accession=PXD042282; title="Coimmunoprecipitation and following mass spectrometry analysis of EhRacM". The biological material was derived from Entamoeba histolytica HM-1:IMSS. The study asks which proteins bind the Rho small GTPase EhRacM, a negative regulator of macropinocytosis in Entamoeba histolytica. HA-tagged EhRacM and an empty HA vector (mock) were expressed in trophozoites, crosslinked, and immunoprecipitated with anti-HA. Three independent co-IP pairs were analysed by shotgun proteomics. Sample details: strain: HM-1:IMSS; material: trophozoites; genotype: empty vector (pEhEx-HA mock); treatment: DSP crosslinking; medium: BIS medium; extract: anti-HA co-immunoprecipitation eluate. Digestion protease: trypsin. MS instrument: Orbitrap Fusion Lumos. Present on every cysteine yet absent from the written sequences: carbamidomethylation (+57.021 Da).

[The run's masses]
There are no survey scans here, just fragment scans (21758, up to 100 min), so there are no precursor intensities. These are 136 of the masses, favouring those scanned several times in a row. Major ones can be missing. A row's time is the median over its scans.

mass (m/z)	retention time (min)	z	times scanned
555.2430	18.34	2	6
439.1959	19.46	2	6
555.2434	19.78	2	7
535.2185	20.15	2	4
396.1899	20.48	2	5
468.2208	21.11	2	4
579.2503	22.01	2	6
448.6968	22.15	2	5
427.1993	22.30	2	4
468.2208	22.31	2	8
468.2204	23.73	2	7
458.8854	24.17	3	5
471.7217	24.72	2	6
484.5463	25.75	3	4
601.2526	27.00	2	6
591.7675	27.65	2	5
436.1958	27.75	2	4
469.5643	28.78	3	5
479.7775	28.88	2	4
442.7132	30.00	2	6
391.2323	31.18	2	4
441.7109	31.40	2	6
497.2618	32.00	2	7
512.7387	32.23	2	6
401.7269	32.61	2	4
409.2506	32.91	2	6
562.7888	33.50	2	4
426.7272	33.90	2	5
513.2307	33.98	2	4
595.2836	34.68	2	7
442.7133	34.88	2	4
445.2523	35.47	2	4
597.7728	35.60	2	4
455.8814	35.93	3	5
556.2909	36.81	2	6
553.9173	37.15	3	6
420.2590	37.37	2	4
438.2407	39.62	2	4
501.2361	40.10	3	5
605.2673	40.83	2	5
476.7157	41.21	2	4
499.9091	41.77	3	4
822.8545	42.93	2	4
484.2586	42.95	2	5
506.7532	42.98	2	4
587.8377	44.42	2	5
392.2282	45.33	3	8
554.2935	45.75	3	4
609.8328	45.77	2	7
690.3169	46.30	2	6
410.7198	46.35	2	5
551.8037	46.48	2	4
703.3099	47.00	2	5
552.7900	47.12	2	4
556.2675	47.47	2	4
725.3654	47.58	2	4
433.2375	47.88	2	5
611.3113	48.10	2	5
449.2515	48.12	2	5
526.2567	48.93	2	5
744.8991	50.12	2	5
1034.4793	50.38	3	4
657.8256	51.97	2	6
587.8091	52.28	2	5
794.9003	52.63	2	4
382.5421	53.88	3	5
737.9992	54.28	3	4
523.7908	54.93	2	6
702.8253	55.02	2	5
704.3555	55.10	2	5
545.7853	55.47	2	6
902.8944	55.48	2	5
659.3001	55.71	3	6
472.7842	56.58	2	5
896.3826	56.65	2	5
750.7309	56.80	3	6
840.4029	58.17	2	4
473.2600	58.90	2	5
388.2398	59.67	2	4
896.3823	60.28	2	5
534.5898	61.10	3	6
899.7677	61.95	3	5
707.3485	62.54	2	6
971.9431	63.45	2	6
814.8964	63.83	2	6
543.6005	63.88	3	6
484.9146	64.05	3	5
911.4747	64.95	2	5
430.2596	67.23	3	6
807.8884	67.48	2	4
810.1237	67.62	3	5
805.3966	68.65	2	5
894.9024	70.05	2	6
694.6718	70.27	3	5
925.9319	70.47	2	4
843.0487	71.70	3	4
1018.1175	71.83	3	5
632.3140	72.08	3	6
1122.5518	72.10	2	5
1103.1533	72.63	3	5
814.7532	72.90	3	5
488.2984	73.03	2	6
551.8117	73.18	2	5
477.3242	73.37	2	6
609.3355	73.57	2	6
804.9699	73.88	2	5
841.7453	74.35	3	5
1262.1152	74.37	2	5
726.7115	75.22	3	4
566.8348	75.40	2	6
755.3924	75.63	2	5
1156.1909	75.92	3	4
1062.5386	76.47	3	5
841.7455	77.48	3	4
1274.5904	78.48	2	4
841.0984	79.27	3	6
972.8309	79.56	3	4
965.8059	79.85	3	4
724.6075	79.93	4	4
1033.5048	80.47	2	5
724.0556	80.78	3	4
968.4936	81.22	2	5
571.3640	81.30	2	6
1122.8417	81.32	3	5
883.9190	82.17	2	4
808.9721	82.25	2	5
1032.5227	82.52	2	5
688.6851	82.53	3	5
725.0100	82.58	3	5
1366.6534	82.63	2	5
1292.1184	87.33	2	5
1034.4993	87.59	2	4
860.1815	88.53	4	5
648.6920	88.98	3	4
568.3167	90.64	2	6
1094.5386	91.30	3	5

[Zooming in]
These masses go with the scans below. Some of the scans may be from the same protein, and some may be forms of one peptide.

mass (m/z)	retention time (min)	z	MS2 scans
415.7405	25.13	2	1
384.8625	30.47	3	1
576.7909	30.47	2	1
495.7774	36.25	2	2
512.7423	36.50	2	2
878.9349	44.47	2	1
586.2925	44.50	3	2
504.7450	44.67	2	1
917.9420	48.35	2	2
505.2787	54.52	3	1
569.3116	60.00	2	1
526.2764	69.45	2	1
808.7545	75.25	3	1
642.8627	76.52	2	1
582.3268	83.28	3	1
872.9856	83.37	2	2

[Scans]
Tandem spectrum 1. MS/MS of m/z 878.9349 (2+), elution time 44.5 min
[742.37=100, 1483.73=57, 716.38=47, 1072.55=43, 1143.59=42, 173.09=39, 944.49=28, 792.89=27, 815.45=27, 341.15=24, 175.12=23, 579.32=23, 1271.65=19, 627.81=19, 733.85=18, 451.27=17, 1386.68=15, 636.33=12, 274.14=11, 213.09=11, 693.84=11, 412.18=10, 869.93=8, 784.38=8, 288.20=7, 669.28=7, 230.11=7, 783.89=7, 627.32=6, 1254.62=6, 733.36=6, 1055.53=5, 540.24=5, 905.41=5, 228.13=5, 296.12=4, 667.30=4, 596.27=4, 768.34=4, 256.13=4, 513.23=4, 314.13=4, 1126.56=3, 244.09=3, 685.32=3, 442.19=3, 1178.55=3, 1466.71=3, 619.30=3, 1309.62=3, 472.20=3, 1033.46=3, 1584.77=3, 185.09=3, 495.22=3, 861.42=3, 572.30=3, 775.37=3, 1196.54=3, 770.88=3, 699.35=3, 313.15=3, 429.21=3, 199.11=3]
Interpreted peaks: 175.12 is y1+ | 288.20 is y2+ | 451.27 is y3+ | 579.32 is y4+ | 716.38 is y5+ | 815.45 is y6+ | 944.49 is y7+ | 1072.55 is y8+ | 1143.59 is y9+ | 572.30 is y9++ | 1271.65 is y10+ | 636.33 is y10++ | 1386.68 is y11+ | 693.84 is y11++ | 1483.73 is y12+ | 742.37 is y12++ | 1584.77 is y13+ | 792.89 is y13++ | 173.09 is b2+ | 274.14 is b3+ | 1178.55 is b11+ | 1055.53 is y8-NH3+ | 1126.56 is y9-NH3+ | 1254.62 is y10-NH3+ | 627.32 is y10-H2O++ | 627.81 is y10-NH3++ | 1466.71 is y12-NH3+ | 733.36 is y12-H2O++ | 733.85 is y12-NH3++ | 783.89 is y13-H2O++ | 784.38 is y13-NH3++ | 256.13 is b3-H2O+ | 596.27 is b6-H2O+ | 667.30 is b7-H2O+ | 869.93 is prec-H2O++ | 185.09 is int. PD-CO | 199.11 is int. TP | 213.09 is int. PD | 244.09 is int. DQ | 296.12 is int. TPD-H2O | 314.13 is int. TPD | 341.15 is int. PDQ | 412.18 is int. PDQA | 442.19 is int. TPDQ | 540.24 is int. PDQAQ | 669.28 is int. PDQAQE
Call: TATPDQAQEVHQYIR
P(correct): 0.99
Source protein: Triosephosphate isomerase (TPI, O02611)

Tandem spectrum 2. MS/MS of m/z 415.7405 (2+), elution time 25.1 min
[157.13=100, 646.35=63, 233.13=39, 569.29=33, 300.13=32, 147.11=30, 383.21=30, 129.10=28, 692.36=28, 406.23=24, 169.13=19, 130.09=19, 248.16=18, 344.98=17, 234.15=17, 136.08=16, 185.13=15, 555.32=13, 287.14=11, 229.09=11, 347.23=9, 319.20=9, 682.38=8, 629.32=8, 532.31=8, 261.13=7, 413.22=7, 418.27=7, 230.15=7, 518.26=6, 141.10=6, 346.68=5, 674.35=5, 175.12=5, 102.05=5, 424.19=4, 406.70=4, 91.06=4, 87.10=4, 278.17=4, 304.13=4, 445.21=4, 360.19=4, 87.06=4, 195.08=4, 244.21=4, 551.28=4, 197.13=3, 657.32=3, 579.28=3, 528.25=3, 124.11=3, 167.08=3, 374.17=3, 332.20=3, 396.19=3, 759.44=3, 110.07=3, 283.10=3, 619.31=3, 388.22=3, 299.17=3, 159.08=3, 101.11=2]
Interpreted peaks: 147.11 is y1+ | 234.15 is y2+ | 347.23 is y3+ | 418.27 is y4+ | 532.31 is y5+ | 646.35 is y6+ | 759.44 is y7+ | 185.13 is b2+ | 299.17 is b3+ | 413.22 is b4+ | 129.10 is y1-H2O+ | 130.09 is y1-NH3+ | 629.32 is y6-NH3+ | 396.19 is b4-NH3+ | 157.13 is a2+ | 300.13 is int. NNA | 87.06 is imm(N) | 101.11 is imm(K)
Call: AINNAISK
P(correct): 0.50
Close rivals: ALNNAISK (confidence 0.50)
Leucine and isoleucine cannot be told apart here.
Source protein: Triosephosphate isomerase (TPI, O02611)
Probable co-eluting peptide: M[+15.9949]LYSATK (2+), giving 248.16 is y2+ | 261.13 is b2+ | 319.20 is y3+ | 406.23 is y4+ | 424.19 is b3+ | 569.29 is y5+ | 682.38 is y6+

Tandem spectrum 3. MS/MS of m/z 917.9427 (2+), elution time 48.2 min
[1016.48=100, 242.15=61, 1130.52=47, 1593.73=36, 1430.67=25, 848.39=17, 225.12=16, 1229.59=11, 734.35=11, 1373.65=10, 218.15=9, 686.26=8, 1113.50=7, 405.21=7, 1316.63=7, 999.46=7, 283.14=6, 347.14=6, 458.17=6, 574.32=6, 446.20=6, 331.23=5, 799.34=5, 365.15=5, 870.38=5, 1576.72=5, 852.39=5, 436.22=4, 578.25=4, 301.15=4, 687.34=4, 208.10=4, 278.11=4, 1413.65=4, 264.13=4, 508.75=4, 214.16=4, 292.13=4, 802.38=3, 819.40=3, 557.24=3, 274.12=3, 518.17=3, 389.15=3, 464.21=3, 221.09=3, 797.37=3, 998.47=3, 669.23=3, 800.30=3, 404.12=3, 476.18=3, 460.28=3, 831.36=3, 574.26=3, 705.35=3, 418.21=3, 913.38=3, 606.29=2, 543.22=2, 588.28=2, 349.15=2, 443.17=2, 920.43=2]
Interpreted peaks: 218.15 is y2+ | 331.23 is y3+ | 460.28 is y4+ | 574.32 is y5+ | 734.35 is y6+ | 848.39 is y7+ | 1016.48 is y9+ | 508.75 is y9++ | 1130.52 is y10+ | 1229.59 is y11+ | 1316.63 is y12+ | 1373.65 is y13+ | 1430.67 is y14+ | 1593.73 is y15+ | 797.37 is y15++ | 242.15 is b2+ | 405.21 is b3+ | 606.29 is b6+ | 705.35 is b7+ | 819.40 is b8+ | 831.36 is y7-NH3+ | 998.47 is y9-H2O+ | 999.46 is y9-NH3+ | 1113.50 is y10-NH3+ | 1413.65 is y14-NH3+ | 1576.72 is y15-NH3+ | 852.39 is y16-H2O++ | 225.12 is b2-NH3+ | 588.28 is b6-H2O+ | 687.34 is b7-H2O+ | 802.38 is b8-NH3+ | 214.16 is a2+ | 221.09 is int. YG | 264.13 is int. QY-CO | 278.11 is int. YGG | 283.14 is int. NPA | 292.13 is int. QY | 301.15 is int. SVN | 349.15 is int. QYG | 365.15 is int. YGGS | 404.12 is int. CNE | 443.17 is int. PANC | 518.17 is int. NCNE | 686.26 is int. PANCNE
Call: IQYGGSVNPANCNELAK
P(correct): 0.99
Source protein: Triosephosphate isomerase (TPI, O02611)

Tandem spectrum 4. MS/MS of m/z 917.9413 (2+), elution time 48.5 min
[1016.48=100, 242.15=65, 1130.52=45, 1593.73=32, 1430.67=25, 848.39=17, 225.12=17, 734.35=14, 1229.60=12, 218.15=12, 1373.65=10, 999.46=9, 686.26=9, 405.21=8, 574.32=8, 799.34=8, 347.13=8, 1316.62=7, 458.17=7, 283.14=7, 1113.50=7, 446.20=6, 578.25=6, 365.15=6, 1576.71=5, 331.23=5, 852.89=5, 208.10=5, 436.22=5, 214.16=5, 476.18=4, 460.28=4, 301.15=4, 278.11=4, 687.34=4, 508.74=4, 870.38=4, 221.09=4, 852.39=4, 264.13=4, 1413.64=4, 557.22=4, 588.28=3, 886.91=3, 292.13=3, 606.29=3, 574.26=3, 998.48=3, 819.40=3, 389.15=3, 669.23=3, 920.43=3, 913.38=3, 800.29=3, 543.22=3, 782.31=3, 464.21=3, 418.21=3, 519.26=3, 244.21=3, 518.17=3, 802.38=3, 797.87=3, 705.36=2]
The same precursor as scan 3 and at about the same time. The peaks in common include that scan's y9+, y9++, y10+, y11+, y12+, y13+, y14+ and y15+.
Interpreted peaks: 218.15 is y2+ | 331.23 is y3+ | 460.28 is y4+ | 574.32 is y5+ | 734.35 is y6+ | 848.39 is y7+ | 1016.48 is y9+ | 508.74 is y9++ | 1130.52 is y10+ | 1229.60 is y11+ | 1316.62 is y12+ | 1373.65 is y13+ | 1430.67 is y14+ | 1593.73 is y15+ | 242.15 is b2+ | 405.21 is b3+ | 519.26 is b5+ | 606.29 is b6+ | 705.36 is b7+ | 819.40 is b8+ | 998.48 is y9-H2O+ | 999.46 is y9-NH3+ | 1113.50 is y10-NH3+ | 1413.64 is y14-NH3+ | 1576.71 is y15-NH3+ | 852.39 is y16-H2O++ | 852.89 is y16-NH3++ | 225.12 is b2-NH3+ | 588.28 is b6-H2O+ | 687.34 is b7-H2O+ | 802.38 is b8-NH3+ | 214.16 is a2+ | 221.09 is int. YG | 264.13 is int. QY-CO | 278.11 is int. YGG | 283.14 is int. NPA | 292.13 is int. QY | 301.15 is int. SVN | 365.15 is int. YGGS | 518.17 is int. NCNE | 686.26 is int. PANCNE
Call: IQYGGSVNPANCNELAK
P(correct): 0.99
Source protein: Triosephosphate isomerase (TPI, O02611)

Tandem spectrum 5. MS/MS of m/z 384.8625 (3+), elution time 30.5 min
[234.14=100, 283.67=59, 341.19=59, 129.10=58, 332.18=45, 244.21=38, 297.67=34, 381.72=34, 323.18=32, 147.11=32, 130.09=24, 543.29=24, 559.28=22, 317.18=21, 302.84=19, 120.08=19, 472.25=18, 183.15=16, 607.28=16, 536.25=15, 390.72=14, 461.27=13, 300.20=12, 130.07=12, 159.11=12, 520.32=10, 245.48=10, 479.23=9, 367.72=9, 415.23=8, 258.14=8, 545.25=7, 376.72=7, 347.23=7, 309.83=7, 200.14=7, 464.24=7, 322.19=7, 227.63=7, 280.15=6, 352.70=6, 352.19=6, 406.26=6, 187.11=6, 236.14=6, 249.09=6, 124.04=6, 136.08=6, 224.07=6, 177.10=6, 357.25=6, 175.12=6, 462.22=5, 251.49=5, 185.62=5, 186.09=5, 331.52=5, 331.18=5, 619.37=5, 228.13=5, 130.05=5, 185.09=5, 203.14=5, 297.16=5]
Interpreted peaks: 147.11 is y1+ | 347.23 is y3+ | 461.27 is y4+ | 462.22 is b3+ | 129.10 is y1-H2O+ | 130.09 is y1-NH3+ | 545.25 is b4-H2O+
Call: KWM[+15.9949]TENISK
P(correct): 0.99
Source protein: Triosephosphate isomerase (TPI, O02611)

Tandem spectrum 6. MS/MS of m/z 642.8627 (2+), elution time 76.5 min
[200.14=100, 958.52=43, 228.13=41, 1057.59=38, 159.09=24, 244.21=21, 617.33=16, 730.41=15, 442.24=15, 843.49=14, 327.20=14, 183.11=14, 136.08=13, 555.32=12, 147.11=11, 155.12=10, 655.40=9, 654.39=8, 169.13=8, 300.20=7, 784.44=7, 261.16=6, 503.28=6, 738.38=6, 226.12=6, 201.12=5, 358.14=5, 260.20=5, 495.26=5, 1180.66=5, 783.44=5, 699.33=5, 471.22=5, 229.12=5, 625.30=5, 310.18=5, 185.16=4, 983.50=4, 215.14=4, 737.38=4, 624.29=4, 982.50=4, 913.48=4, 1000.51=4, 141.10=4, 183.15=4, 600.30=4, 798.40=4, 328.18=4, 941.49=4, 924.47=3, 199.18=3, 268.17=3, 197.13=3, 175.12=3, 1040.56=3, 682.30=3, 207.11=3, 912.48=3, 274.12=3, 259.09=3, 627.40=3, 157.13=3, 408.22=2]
Interpreted peaks: 147.11 is y1+ | 260.20 is y2+ | 503.28 is y4+ | 617.33 is y5+ | 730.41 is y6+ | 843.49 is y7+ | 958.52 is y8+ | 1057.59 is y9+ | 228.13 is b2+ | 327.20 is b3+ | 600.30 is y5-NH3+ | 941.49 is y8-NH3+ | 1040.56 is y9-NH3+ | 310.18 is b3-NH3+ | 200.14 is a2+ | 201.12 is int. DL-CO | 229.12 is int. DL | 328.18 is int. LVD | 358.14 is int. NNE | 471.22 is int. LNNE
Call: NLVDLLNNEIK
P(correct): 0.99
Source protein: PH domain containing protein (EHI_045310, C4LTE4)
Probable co-eluting peptide: RVADLVEESWLESFNK (3+), giving 261.16 is y2+ | 408.22 is y3+ | 442.24 is b4+ | 495.26 is y4+ | 555.32 is b5+ | 624.29 is y5+ | 654.39 is b6+ | 737.38 is y6+ | 783.44 is b7+ | 912.48 is b8+

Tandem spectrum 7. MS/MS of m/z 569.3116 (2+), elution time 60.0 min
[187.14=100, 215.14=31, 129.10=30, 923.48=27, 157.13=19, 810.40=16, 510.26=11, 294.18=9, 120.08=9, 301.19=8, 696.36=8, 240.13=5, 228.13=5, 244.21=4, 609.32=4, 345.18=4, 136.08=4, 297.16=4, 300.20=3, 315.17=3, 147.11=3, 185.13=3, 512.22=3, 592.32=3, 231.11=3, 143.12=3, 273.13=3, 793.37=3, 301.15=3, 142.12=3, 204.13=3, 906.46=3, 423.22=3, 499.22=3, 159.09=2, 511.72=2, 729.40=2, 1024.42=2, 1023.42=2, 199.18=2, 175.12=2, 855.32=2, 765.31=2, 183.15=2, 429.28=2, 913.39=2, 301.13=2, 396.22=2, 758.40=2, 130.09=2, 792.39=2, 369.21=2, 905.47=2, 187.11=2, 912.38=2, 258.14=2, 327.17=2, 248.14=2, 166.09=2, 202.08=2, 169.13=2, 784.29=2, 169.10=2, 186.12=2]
Interpreted peaks: 166.09 is y1+ | 294.18 is y2+ | 423.22 is y3+ | 510.26 is y4+ | 609.32 is y5+ | 696.36 is y6+ | 810.40 is y7+ | 923.48 is y8+ | 215.14 is b2+ | 792.39 is y7-H2O+ | 793.37 is y7-NH3+ | 905.47 is y8-H2O+ | 906.46 is y8-NH3+ | 187.14 is a2+ | 169.10 is int. SV-H2O | 187.11 is int. SV | 202.08 is int. NS | 228.13 is int. IN | 240.13 is int. EK-H2O | 258.14 is int. EK | 297.16 is int. INS-H2O | 301.15 is int. NSV | 315.17 is int. INS | 327.17 is int. SEK-H2O | 345.18 is int. SEK | 120.08 is imm(F)
Call: TIINSVSEKF
P(correct): 0.99
Source protein: Triosephosphate isomerase (TPI, O02611)

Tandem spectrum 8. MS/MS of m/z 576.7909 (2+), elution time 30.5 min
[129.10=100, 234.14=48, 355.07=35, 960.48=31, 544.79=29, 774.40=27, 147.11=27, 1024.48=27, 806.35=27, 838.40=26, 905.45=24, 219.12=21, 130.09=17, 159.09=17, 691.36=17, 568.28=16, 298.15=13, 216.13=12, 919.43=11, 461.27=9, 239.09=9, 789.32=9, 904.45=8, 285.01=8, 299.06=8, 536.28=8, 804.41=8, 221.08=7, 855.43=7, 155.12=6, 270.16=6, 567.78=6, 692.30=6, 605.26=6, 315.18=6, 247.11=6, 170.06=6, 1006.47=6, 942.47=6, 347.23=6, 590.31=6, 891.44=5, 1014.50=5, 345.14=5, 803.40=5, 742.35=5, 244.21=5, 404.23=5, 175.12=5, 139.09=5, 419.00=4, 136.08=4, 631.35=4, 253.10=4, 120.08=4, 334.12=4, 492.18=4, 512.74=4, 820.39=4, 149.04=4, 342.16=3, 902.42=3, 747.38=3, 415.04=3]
The same neutral mass as scan 5, at another charge and at about the same time. Recurring here: that scan's y1+, y3+ and y4+.
Interpreted peaks: 147.11 is y1+ | 234.14 is y2+ | 347.23 is y3+ | 461.27 is y4+ | 590.31 is y5+ | 691.36 is y6+ | 838.40 is y7+ | 1024.48 is y8+ | 512.74 is y8++ | 315.18 is b2+ | 692.30 is b5+ | 806.35 is b6+ | 919.43 is b7+ | 1006.47 is b8+ | 129.10 is y1-H2O+ | 130.09 is y1-NH3+ | 216.13 is y2-H2O+ | 774.40 is y7-CH4SO+ | 820.39 is y7-H2O+ | 960.48 is y8-CH4SO+ | 298.15 is b2-NH3+ | 742.35 is b6-CH4SO+ | 789.32 is b6-NH3+ | 855.43 is b7-CH4SO+ | 942.47 is b8-CH4SO+ | 891.44 is a7+ | 544.79 is prec-CH4SO++ | 567.78 is prec-H2O++ | 568.28 is prec-NH3++ | 334.12 is int. WM[+15.9949] | 345.14 is int. TEN | 492.18 is int. M[+15.9949]TEN | 159.09 is imm(W)
Call: KWM[+15.9949]TENISK
P(correct): 0.99
Source protein: Triosephosphate isomerase (TPI, O02611)
Probable co-eluting peptide: M[+15.9949]VTGDNIATGR (2+), giving 175.12 is y1+ | 247.11 is b2+ | 404.23 is y4+ | 631.35 is y6+ | 803.40 is y8+ | 904.45 is y9+

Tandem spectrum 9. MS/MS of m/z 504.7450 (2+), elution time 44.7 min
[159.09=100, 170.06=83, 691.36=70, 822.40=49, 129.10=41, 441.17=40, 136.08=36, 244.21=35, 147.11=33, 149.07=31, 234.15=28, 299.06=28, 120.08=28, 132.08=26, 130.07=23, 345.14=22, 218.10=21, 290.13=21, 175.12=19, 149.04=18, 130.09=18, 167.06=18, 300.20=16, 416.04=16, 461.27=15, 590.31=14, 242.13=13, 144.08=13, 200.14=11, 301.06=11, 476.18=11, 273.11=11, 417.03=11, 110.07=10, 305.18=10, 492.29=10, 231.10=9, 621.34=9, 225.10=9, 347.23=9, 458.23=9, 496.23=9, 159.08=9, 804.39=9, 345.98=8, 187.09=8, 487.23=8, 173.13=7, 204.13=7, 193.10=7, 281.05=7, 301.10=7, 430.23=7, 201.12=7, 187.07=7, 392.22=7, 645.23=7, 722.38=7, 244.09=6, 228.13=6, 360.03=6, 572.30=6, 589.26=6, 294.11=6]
Relative to scan 5, the neutral mass is about 144.09 Da lighter. Shared peaks include that scan's y1+, y3+ and y4+.
Interpreted peaks: 147.11 is y1+ | 234.15 is y2+ | 347.23 is y3+ | 461.27 is y4+ | 590.31 is y5+ | 691.36 is y6+ | 822.40 is y7+ | 129.10 is y1-H2O+ | 130.09 is y1-NH3+ | 572.30 is y5-H2O+ | 804.39 is y7-H2O+ | 645.23 is b5-NH3+ | 290.13 is a2+ | 496.23 is prec-NH3++ | 345.14 is int. TEN | 458.23 is int. TENI | 476.18 is int. MTEN | 159.09 is imm(W)
Call: WMTENISK
P(correct): 0.99
Source protein: Triosephosphate isomerase (TPI, O02611)

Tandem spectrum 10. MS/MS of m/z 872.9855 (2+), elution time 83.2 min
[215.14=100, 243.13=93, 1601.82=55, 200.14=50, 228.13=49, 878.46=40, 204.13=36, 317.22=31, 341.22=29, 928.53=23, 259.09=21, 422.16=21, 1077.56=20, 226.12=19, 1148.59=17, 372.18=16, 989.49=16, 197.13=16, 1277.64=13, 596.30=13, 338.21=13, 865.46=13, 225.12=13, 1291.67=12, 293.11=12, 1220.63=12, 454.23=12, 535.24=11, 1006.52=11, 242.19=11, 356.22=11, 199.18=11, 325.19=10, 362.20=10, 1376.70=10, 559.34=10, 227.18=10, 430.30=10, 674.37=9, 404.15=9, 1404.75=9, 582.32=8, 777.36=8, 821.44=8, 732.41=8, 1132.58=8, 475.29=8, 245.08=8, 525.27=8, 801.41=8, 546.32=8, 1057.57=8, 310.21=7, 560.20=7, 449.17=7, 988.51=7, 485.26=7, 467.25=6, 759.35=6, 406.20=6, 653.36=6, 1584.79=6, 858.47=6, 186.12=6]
Interpreted peaks: 204.13 is y2+ | 362.20 is y4+ | 475.29 is y5+ | 546.32 is y6+ | 732.41 is y7+ | 928.53 is y9+ | 1057.57 is y10+ | 1220.63 is y11+ | 1291.67 is y12+ | 1404.75 is y13+ | 228.13 is b2+ | 341.22 is b3+ | 186.12 is y2-H2O+ | 200.14 is a2+
Call: NIILAYEPVWAIGTGK
P(correct): 0.99
Source protein: Triosephosphate isomerase (TPI, O02611)
Probable co-eluting peptide: ELIEEYLKPQVEAAQGFDEILGK (3+), giving 243.13 is b2+ | 317.22 is y3+ | 356.22 is b3+ | 430.30 is y4+ | 485.26 is b4+ | 559.34 is y5+ | 674.37 is y6+ | 777.36 is b6+ | 821.44 is y7+ | 878.46 is y8+ | 1006.52 is y9+ | 1077.56 is y10+ | 1148.59 is y11+ | 1277.64 is y12+ | 1376.70 is y13+ | 1601.82 is y15+

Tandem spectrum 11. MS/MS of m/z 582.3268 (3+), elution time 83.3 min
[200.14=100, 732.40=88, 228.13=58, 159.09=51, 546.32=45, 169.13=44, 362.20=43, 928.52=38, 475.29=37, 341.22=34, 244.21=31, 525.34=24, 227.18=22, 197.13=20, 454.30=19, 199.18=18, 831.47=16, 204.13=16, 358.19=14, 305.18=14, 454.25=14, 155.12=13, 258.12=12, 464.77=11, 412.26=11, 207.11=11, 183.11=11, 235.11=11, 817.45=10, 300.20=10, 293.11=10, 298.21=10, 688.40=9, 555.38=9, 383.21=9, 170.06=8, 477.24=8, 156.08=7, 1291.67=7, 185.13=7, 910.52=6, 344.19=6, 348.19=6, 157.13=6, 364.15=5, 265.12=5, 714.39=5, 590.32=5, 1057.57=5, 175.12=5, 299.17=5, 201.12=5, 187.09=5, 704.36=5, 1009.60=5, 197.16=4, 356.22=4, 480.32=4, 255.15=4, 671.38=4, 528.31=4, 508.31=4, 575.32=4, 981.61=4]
The same neutral mass as scan 10, at another charge and at about the same time. The peaks in common include that scan's y2+, y4+, y5+, y6+, y7+, y9+, y10+ and y12+.
Interpreted peaks: 204.13 is y2+ | 305.18 is y3+ | 362.20 is y4+ | 475.29 is y5+ | 546.32 is y6+ | 732.40 is y7+ | 831.47 is y8+ | 928.52 is y9+ | 464.77 is y9++ | 1057.57 is y10+ | 1291.67 is y12+ | 228.13 is b2+ | 341.22 is b3+ | 454.30 is b4+ | 525.34 is b5+ | 688.40 is b6+ | 817.45 is b7+ | 344.19 is y4-H2O+ | 528.31 is y6-H2O+ | 714.39 is y7-H2O+ | 358.19 is y7-NH3++ | 910.52 is y9-H2O+ | 508.31 is b5-NH3+ | 671.38 is b6-NH3+ | 200.14 is a2+ | 157.13 is int. LA-CO | 169.13 is int. PV-CO | 185.13 is int. LA | 197.13 is int. PV | 199.18 is int. II-CO | 207.11 is int. AY-CO | 227.18 is int. II | 235.11 is int. AY | 258.12 is int. WA | 265.12 is int. YE-CO | 293.11 is int. YE | 298.21 is int. ILA | 348.19 is int. LAY | 364.15 is int. AYE | 383.21 is int. PVW | 454.25 is int. PVWA | 477.24 is int. LAYE | 159.09 is imm(W)
Call: NIILAYEPVWAIGTGK
P(correct): 0.99
Source protein: Triosephosphate isomerase (TPI, O02611)

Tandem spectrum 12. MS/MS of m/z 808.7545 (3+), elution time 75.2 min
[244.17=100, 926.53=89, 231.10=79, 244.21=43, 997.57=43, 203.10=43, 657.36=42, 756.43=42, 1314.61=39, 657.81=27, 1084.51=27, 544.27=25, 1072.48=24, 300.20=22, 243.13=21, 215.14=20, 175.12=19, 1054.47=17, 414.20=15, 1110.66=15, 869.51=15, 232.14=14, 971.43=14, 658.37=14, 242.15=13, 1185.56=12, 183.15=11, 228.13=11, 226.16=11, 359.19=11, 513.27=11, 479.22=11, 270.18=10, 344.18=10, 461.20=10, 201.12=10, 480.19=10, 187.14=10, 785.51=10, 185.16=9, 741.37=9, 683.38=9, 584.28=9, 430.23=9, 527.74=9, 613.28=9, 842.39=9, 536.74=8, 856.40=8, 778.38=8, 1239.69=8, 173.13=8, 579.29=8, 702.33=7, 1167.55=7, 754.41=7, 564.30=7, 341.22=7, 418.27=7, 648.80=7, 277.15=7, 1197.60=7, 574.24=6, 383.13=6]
Interpreted peaks: 244.17 is y2+ | 359.19 is y3+ | 430.23 is y4+ | 544.27 is y5+ | 657.36 is y6+ | 756.43 is y7+ | 869.51 is y8+ | 926.53 is y9+ | 997.57 is y10+ | 1110.66 is y11+ | 1239.69 is y12+ | 231.10 is b2+ | 344.18 is b3+ | 574.24 is b5+ | 702.33 is b6+ | 1072.48 is b10+ | 536.74 is b10++ | 1185.56 is b11+ | 1314.61 is b12+ | 657.81 is b12++ | 778.38 is b15++ | 226.16 is y2-H2O+ | 1054.47 is b10-H2O+ | 527.74 is b10-H2O++ | 1167.55 is b11-H2O+ | 584.28 is b11-H2O++ | 648.80 is b12-H2O++ | 203.10 is a2+ | 173.13 is int. SI-CO | 201.12 is int. SI | 215.14 is int. EL-CO | 228.13 is int. LN | 242.15 is int. LAG | 243.13 is int. EL | 270.18 is int. GLV | 341.22 is int. AGLV | 414.20 is int. LNAD | 613.28 is int. PEGSIE
Call: TELDDKPEGSIELAGLVLNADPK
P(correct): 0.99
Source protein: PH domain containing protein (EHI_045310, C4LTE4)

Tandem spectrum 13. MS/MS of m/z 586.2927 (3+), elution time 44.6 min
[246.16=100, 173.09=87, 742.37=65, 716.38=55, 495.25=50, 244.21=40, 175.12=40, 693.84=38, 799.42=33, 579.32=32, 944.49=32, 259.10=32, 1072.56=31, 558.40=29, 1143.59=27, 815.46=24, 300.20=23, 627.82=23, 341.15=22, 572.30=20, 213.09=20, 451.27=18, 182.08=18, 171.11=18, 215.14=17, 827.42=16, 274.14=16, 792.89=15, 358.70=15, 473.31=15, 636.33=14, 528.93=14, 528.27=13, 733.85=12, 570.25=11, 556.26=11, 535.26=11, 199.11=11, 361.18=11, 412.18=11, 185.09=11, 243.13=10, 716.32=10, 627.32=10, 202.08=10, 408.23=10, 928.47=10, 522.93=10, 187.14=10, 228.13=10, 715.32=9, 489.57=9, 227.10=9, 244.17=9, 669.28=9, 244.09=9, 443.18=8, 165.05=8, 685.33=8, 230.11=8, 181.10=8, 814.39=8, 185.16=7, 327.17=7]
The same neutral mass as scan 1, in a different charge state and at about the same time. The peaks in common include that scan's y7+, y8+, y9+, y9++, y10++, y11++, y12++ and y13++.
Interpreted peaks: 175.12 is y1+ | 451.27 is y3+ | 579.32 is y4+ | 716.38 is y5+ | 358.70 is y5++ | 408.23 is y6++ | 944.49 is y7+ | 1072.56 is y8+ | 1143.59 is y9+ | 572.30 is y9++ | 636.33 is y10++ | 693.84 is y11++ | 742.37 is y12++ | 495.25 is y12+++ | 792.89 is y13++ | 528.93 is y13+++ | 173.09 is b2+ | 274.14 is b3+ | 528.27 is y8-NH3++ | 627.32 is y10-H2O++ | 627.82 is y10-NH3++ | 733.85 is y12-NH3++ | 171.11 is int. TP-CO | 181.10 is int. TP-H2O | 185.09 is int. PD-CO | 199.11 is int. TP | 213.09 is int. PD | 244.09 is int. DQ | 341.15 is int. PDQ | 412.18 is int. PDQA | 669.28 is int. PDQAQE
Call: TATPDQAQEVHQYIR
P(correct): 0.99
Source protein: Triosephosphate isomerase (TPI, O02611)

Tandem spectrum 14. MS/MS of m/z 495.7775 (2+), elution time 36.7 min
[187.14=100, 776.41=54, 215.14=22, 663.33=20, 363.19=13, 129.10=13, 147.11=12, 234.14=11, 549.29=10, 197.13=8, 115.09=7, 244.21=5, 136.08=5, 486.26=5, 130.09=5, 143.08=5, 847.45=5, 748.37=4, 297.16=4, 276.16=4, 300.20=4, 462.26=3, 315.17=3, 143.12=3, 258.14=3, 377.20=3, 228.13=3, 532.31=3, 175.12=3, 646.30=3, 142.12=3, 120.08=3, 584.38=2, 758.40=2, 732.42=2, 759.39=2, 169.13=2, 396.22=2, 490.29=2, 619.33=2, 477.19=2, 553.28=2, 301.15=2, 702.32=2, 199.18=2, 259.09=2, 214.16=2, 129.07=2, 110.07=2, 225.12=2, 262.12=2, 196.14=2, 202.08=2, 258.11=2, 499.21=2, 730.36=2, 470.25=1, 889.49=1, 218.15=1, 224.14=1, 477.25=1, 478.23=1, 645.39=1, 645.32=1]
Relative to scan 7, the neutral mass is about 147.07 Da lighter. Shared peaks include scan 7's b2+. Shifted by that mass: scan 7's y2+ to 147.11 (y1+ here), y3+ to 276.16 (y2+ here), y4+ to 363.19 (y3+ here), y5+ to 462.26 (y4+ here), y6+ to 549.29 (y5+ here).
Interpreted peaks: 147.11 is y1+ | 276.16 is y2+ | 363.19 is y3+ | 462.26 is y4+ | 549.29 is y5+ | 663.33 is y6+ | 776.41 is y7+ | 889.49 is y8+ | 215.14 is b2+ | 129.10 is y1-H2O+ | 130.09 is y1-NH3+ | 258.14 is y2-H2O+ | 645.32 is y6-H2O+ | 646.30 is y6-NH3+ | 758.40 is y7-H2O+ | 759.39 is y7-NH3+ | 197.13 is b2-H2O+ | 187.14 is a2+ | 202.08 is int. NS | 228.13 is int. IN | 297.16 is int. INS-H2O | 301.15 is int. NSV | 315.17 is int. INS
Call: TIINSVSEK
P(correct): 0.99
Source protein: Triosephosphate isomerase (TPI, O02611)
Probable co-eluting peptide: AADSINSLAK (2+), giving 143.08 is b2+ | 218.15 is y2+ | 258.11 is b3+ | 532.31 is y5+ | 645.39 is y6+ | 732.42 is y7+ | 847.45 is y8+

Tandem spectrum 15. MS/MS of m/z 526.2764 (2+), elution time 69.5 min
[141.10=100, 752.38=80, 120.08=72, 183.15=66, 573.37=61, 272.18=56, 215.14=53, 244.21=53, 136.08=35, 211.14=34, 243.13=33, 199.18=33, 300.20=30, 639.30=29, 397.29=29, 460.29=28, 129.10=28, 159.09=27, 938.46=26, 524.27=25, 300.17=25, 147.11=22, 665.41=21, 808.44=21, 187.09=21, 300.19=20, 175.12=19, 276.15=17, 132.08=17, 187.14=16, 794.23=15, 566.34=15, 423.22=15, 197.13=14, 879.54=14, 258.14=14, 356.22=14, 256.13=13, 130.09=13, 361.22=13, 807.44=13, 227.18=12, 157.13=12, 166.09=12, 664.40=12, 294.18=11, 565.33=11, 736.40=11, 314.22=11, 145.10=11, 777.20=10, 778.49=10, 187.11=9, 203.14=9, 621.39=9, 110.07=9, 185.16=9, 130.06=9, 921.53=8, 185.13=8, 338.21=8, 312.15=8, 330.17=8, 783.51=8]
Interpreted peaks: 147.11 is y1+ | 276.15 is y2+ | 423.22 is y3+ | 524.27 is y4+ | 639.30 is y5+ | 752.38 is y6+ | 938.46 is y7+ | 300.17 is b2+ | 129.10 is y1-H2O+ | 130.09 is y1-NH3+ | 258.14 is y2-H2O+ | 272.18 is a2+ | 312.15 is int. IDT-H2O | 330.17 is int. IDT | 120.08 is imm(F) | 159.09 is imm(W)
Call: LWIDTFEK
P(correct): 0.99
Source protein: PH domain containing protein (EHI_045310, C4LTE4)

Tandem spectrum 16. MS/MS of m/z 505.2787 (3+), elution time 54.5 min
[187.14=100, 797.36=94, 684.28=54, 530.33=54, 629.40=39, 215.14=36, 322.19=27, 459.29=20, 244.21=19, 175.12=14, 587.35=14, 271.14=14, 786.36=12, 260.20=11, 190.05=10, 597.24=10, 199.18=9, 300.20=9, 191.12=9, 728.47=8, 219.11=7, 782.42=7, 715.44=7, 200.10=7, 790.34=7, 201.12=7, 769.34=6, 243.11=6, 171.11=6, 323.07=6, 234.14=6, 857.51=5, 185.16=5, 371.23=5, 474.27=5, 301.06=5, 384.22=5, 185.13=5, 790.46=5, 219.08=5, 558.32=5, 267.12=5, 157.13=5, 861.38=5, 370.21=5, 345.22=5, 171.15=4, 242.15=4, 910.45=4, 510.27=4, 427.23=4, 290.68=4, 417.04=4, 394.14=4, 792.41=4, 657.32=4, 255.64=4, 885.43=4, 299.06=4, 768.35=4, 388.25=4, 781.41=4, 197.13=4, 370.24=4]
Interpreted peaks: 260.20 is y2+ | 388.25 is y3+ | 459.29 is y4+ | 530.33 is y5+ | 629.40 is y6+ | 728.47 is y7+ | 857.51 is y8+ | 185.13 is b2+ | 427.23 is b4+ | 657.32 is b6+ | 786.36 is b7+ | 885.43 is b8+ | 371.23 is y3-NH3+ | 510.27 is b5-H2O+ | 768.35 is b7-H2O+ | 769.34 is b7-NH3+ | 157.13 is a2+ | 242.15 is int. VAA | 271.14 is int. AAQ | 370.21 is int. VAAQ | 384.22 is int. AAQL
Call: IANQTEEVVAAQLK
P(correct): 0.99
Source protein: Triosephosphate isomerase (TPI, O02611)
Probable co-eluting peptide: TLLSCDFR (2+), giving 175.12 is y1+ | 215.14 is b2+ | 322.19 is y2+ | 597.24 is y4+ | 684.28 is y5+ | 797.36 is y6+ | 910.45 is y7+

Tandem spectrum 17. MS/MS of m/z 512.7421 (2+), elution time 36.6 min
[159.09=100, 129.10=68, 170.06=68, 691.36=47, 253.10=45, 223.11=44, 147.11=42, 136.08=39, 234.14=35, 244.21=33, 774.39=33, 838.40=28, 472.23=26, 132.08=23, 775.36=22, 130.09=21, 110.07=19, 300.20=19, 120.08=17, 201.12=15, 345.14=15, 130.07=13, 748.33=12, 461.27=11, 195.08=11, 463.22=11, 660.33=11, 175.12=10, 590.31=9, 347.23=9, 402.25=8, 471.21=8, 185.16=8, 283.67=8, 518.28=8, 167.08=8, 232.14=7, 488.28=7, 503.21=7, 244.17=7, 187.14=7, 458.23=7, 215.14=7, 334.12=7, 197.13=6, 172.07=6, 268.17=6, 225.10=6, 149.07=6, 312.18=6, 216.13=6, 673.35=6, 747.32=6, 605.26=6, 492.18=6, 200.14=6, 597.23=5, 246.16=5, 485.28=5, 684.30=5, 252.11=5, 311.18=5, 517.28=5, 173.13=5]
Against scan 9, this peptide measures about 15.99 Da heavier. The peaks in common include scan 9's y1+, y2+, y3+, y4+, y5+ and y6+. Shifted by that mass: that scan's y7+ to 838.40.
Interpreted peaks: 147.11 is y1+ | 234.14 is y2+ | 347.23 is y3+ | 461.27 is y4+ | 590.31 is y5+ | 691.36 is y6+ | 838.40 is y7+ | 334.12 is b2+ | 129.10 is y1-H2O+ | 130.09 is y1-NH3+ | 216.13 is y2-H2O+ | 673.35 is y6-H2O+ | 774.39 is y7-CH4SO+ | 345.14 is int. TEN | 492.18 is int. M[+15.9949]TEN | 159.09 is imm(W)
Call: WM[+15.9949]TENISK
P(correct): 0.99
Source protein: Triosephosphate isomerase (TPI, O02611)

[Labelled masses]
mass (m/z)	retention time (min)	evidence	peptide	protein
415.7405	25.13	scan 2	AINNAISK (I or L uncertain)	TPI
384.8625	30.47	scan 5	KWM[+15.9949]TENISK	TPI
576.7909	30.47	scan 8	KWM[+15.9949]TENISK	TPI
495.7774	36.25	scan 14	TIINSVSEK	TPI
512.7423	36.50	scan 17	WM[+15.9949]TENISK	TPI
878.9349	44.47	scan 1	TATPDQAQEVHQYIR	TPI
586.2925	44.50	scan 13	TATPDQAQEVHQYIR	TPI
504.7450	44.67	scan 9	WMTENISK	TPI
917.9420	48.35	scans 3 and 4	IQYGGSVNPANCNELAK	TPI
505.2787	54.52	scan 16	IANQTEEVVAAQLK	TPI
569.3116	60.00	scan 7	TIINSVSEKF	TPI
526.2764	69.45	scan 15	LWIDTFEK	PH domain containing protein (C4LTE4)
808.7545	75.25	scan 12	TELDDKPEGSIELAGLVLNADPK	PH domain containing protein (C4LTE4)
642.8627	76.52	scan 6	NLVDLLNNEIK	PH domain containing protein (C4LTE4)
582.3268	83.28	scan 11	NIILAYEPVWAIGTGK	TPI
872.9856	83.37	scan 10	NIILAYEPVWAIGTGK	TPI

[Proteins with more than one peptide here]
- Scans 1, 2, 3, 4, 5, 7, 8, 9, 10, 11, 13, 14, 16 and 17: 9 peptides of Triosephosphate isomerase (TPI, O02611). These scans cover residues 142-163, 168-207, 215-231 and 252-261 of its 261 residues.
- Scans 6, 12 and 15: 3 peptides of PH domain containing protein (EHI_045310, C4LTE4). These scans cover residues 38-60, 90-97 and 228-238 of its 308 residues.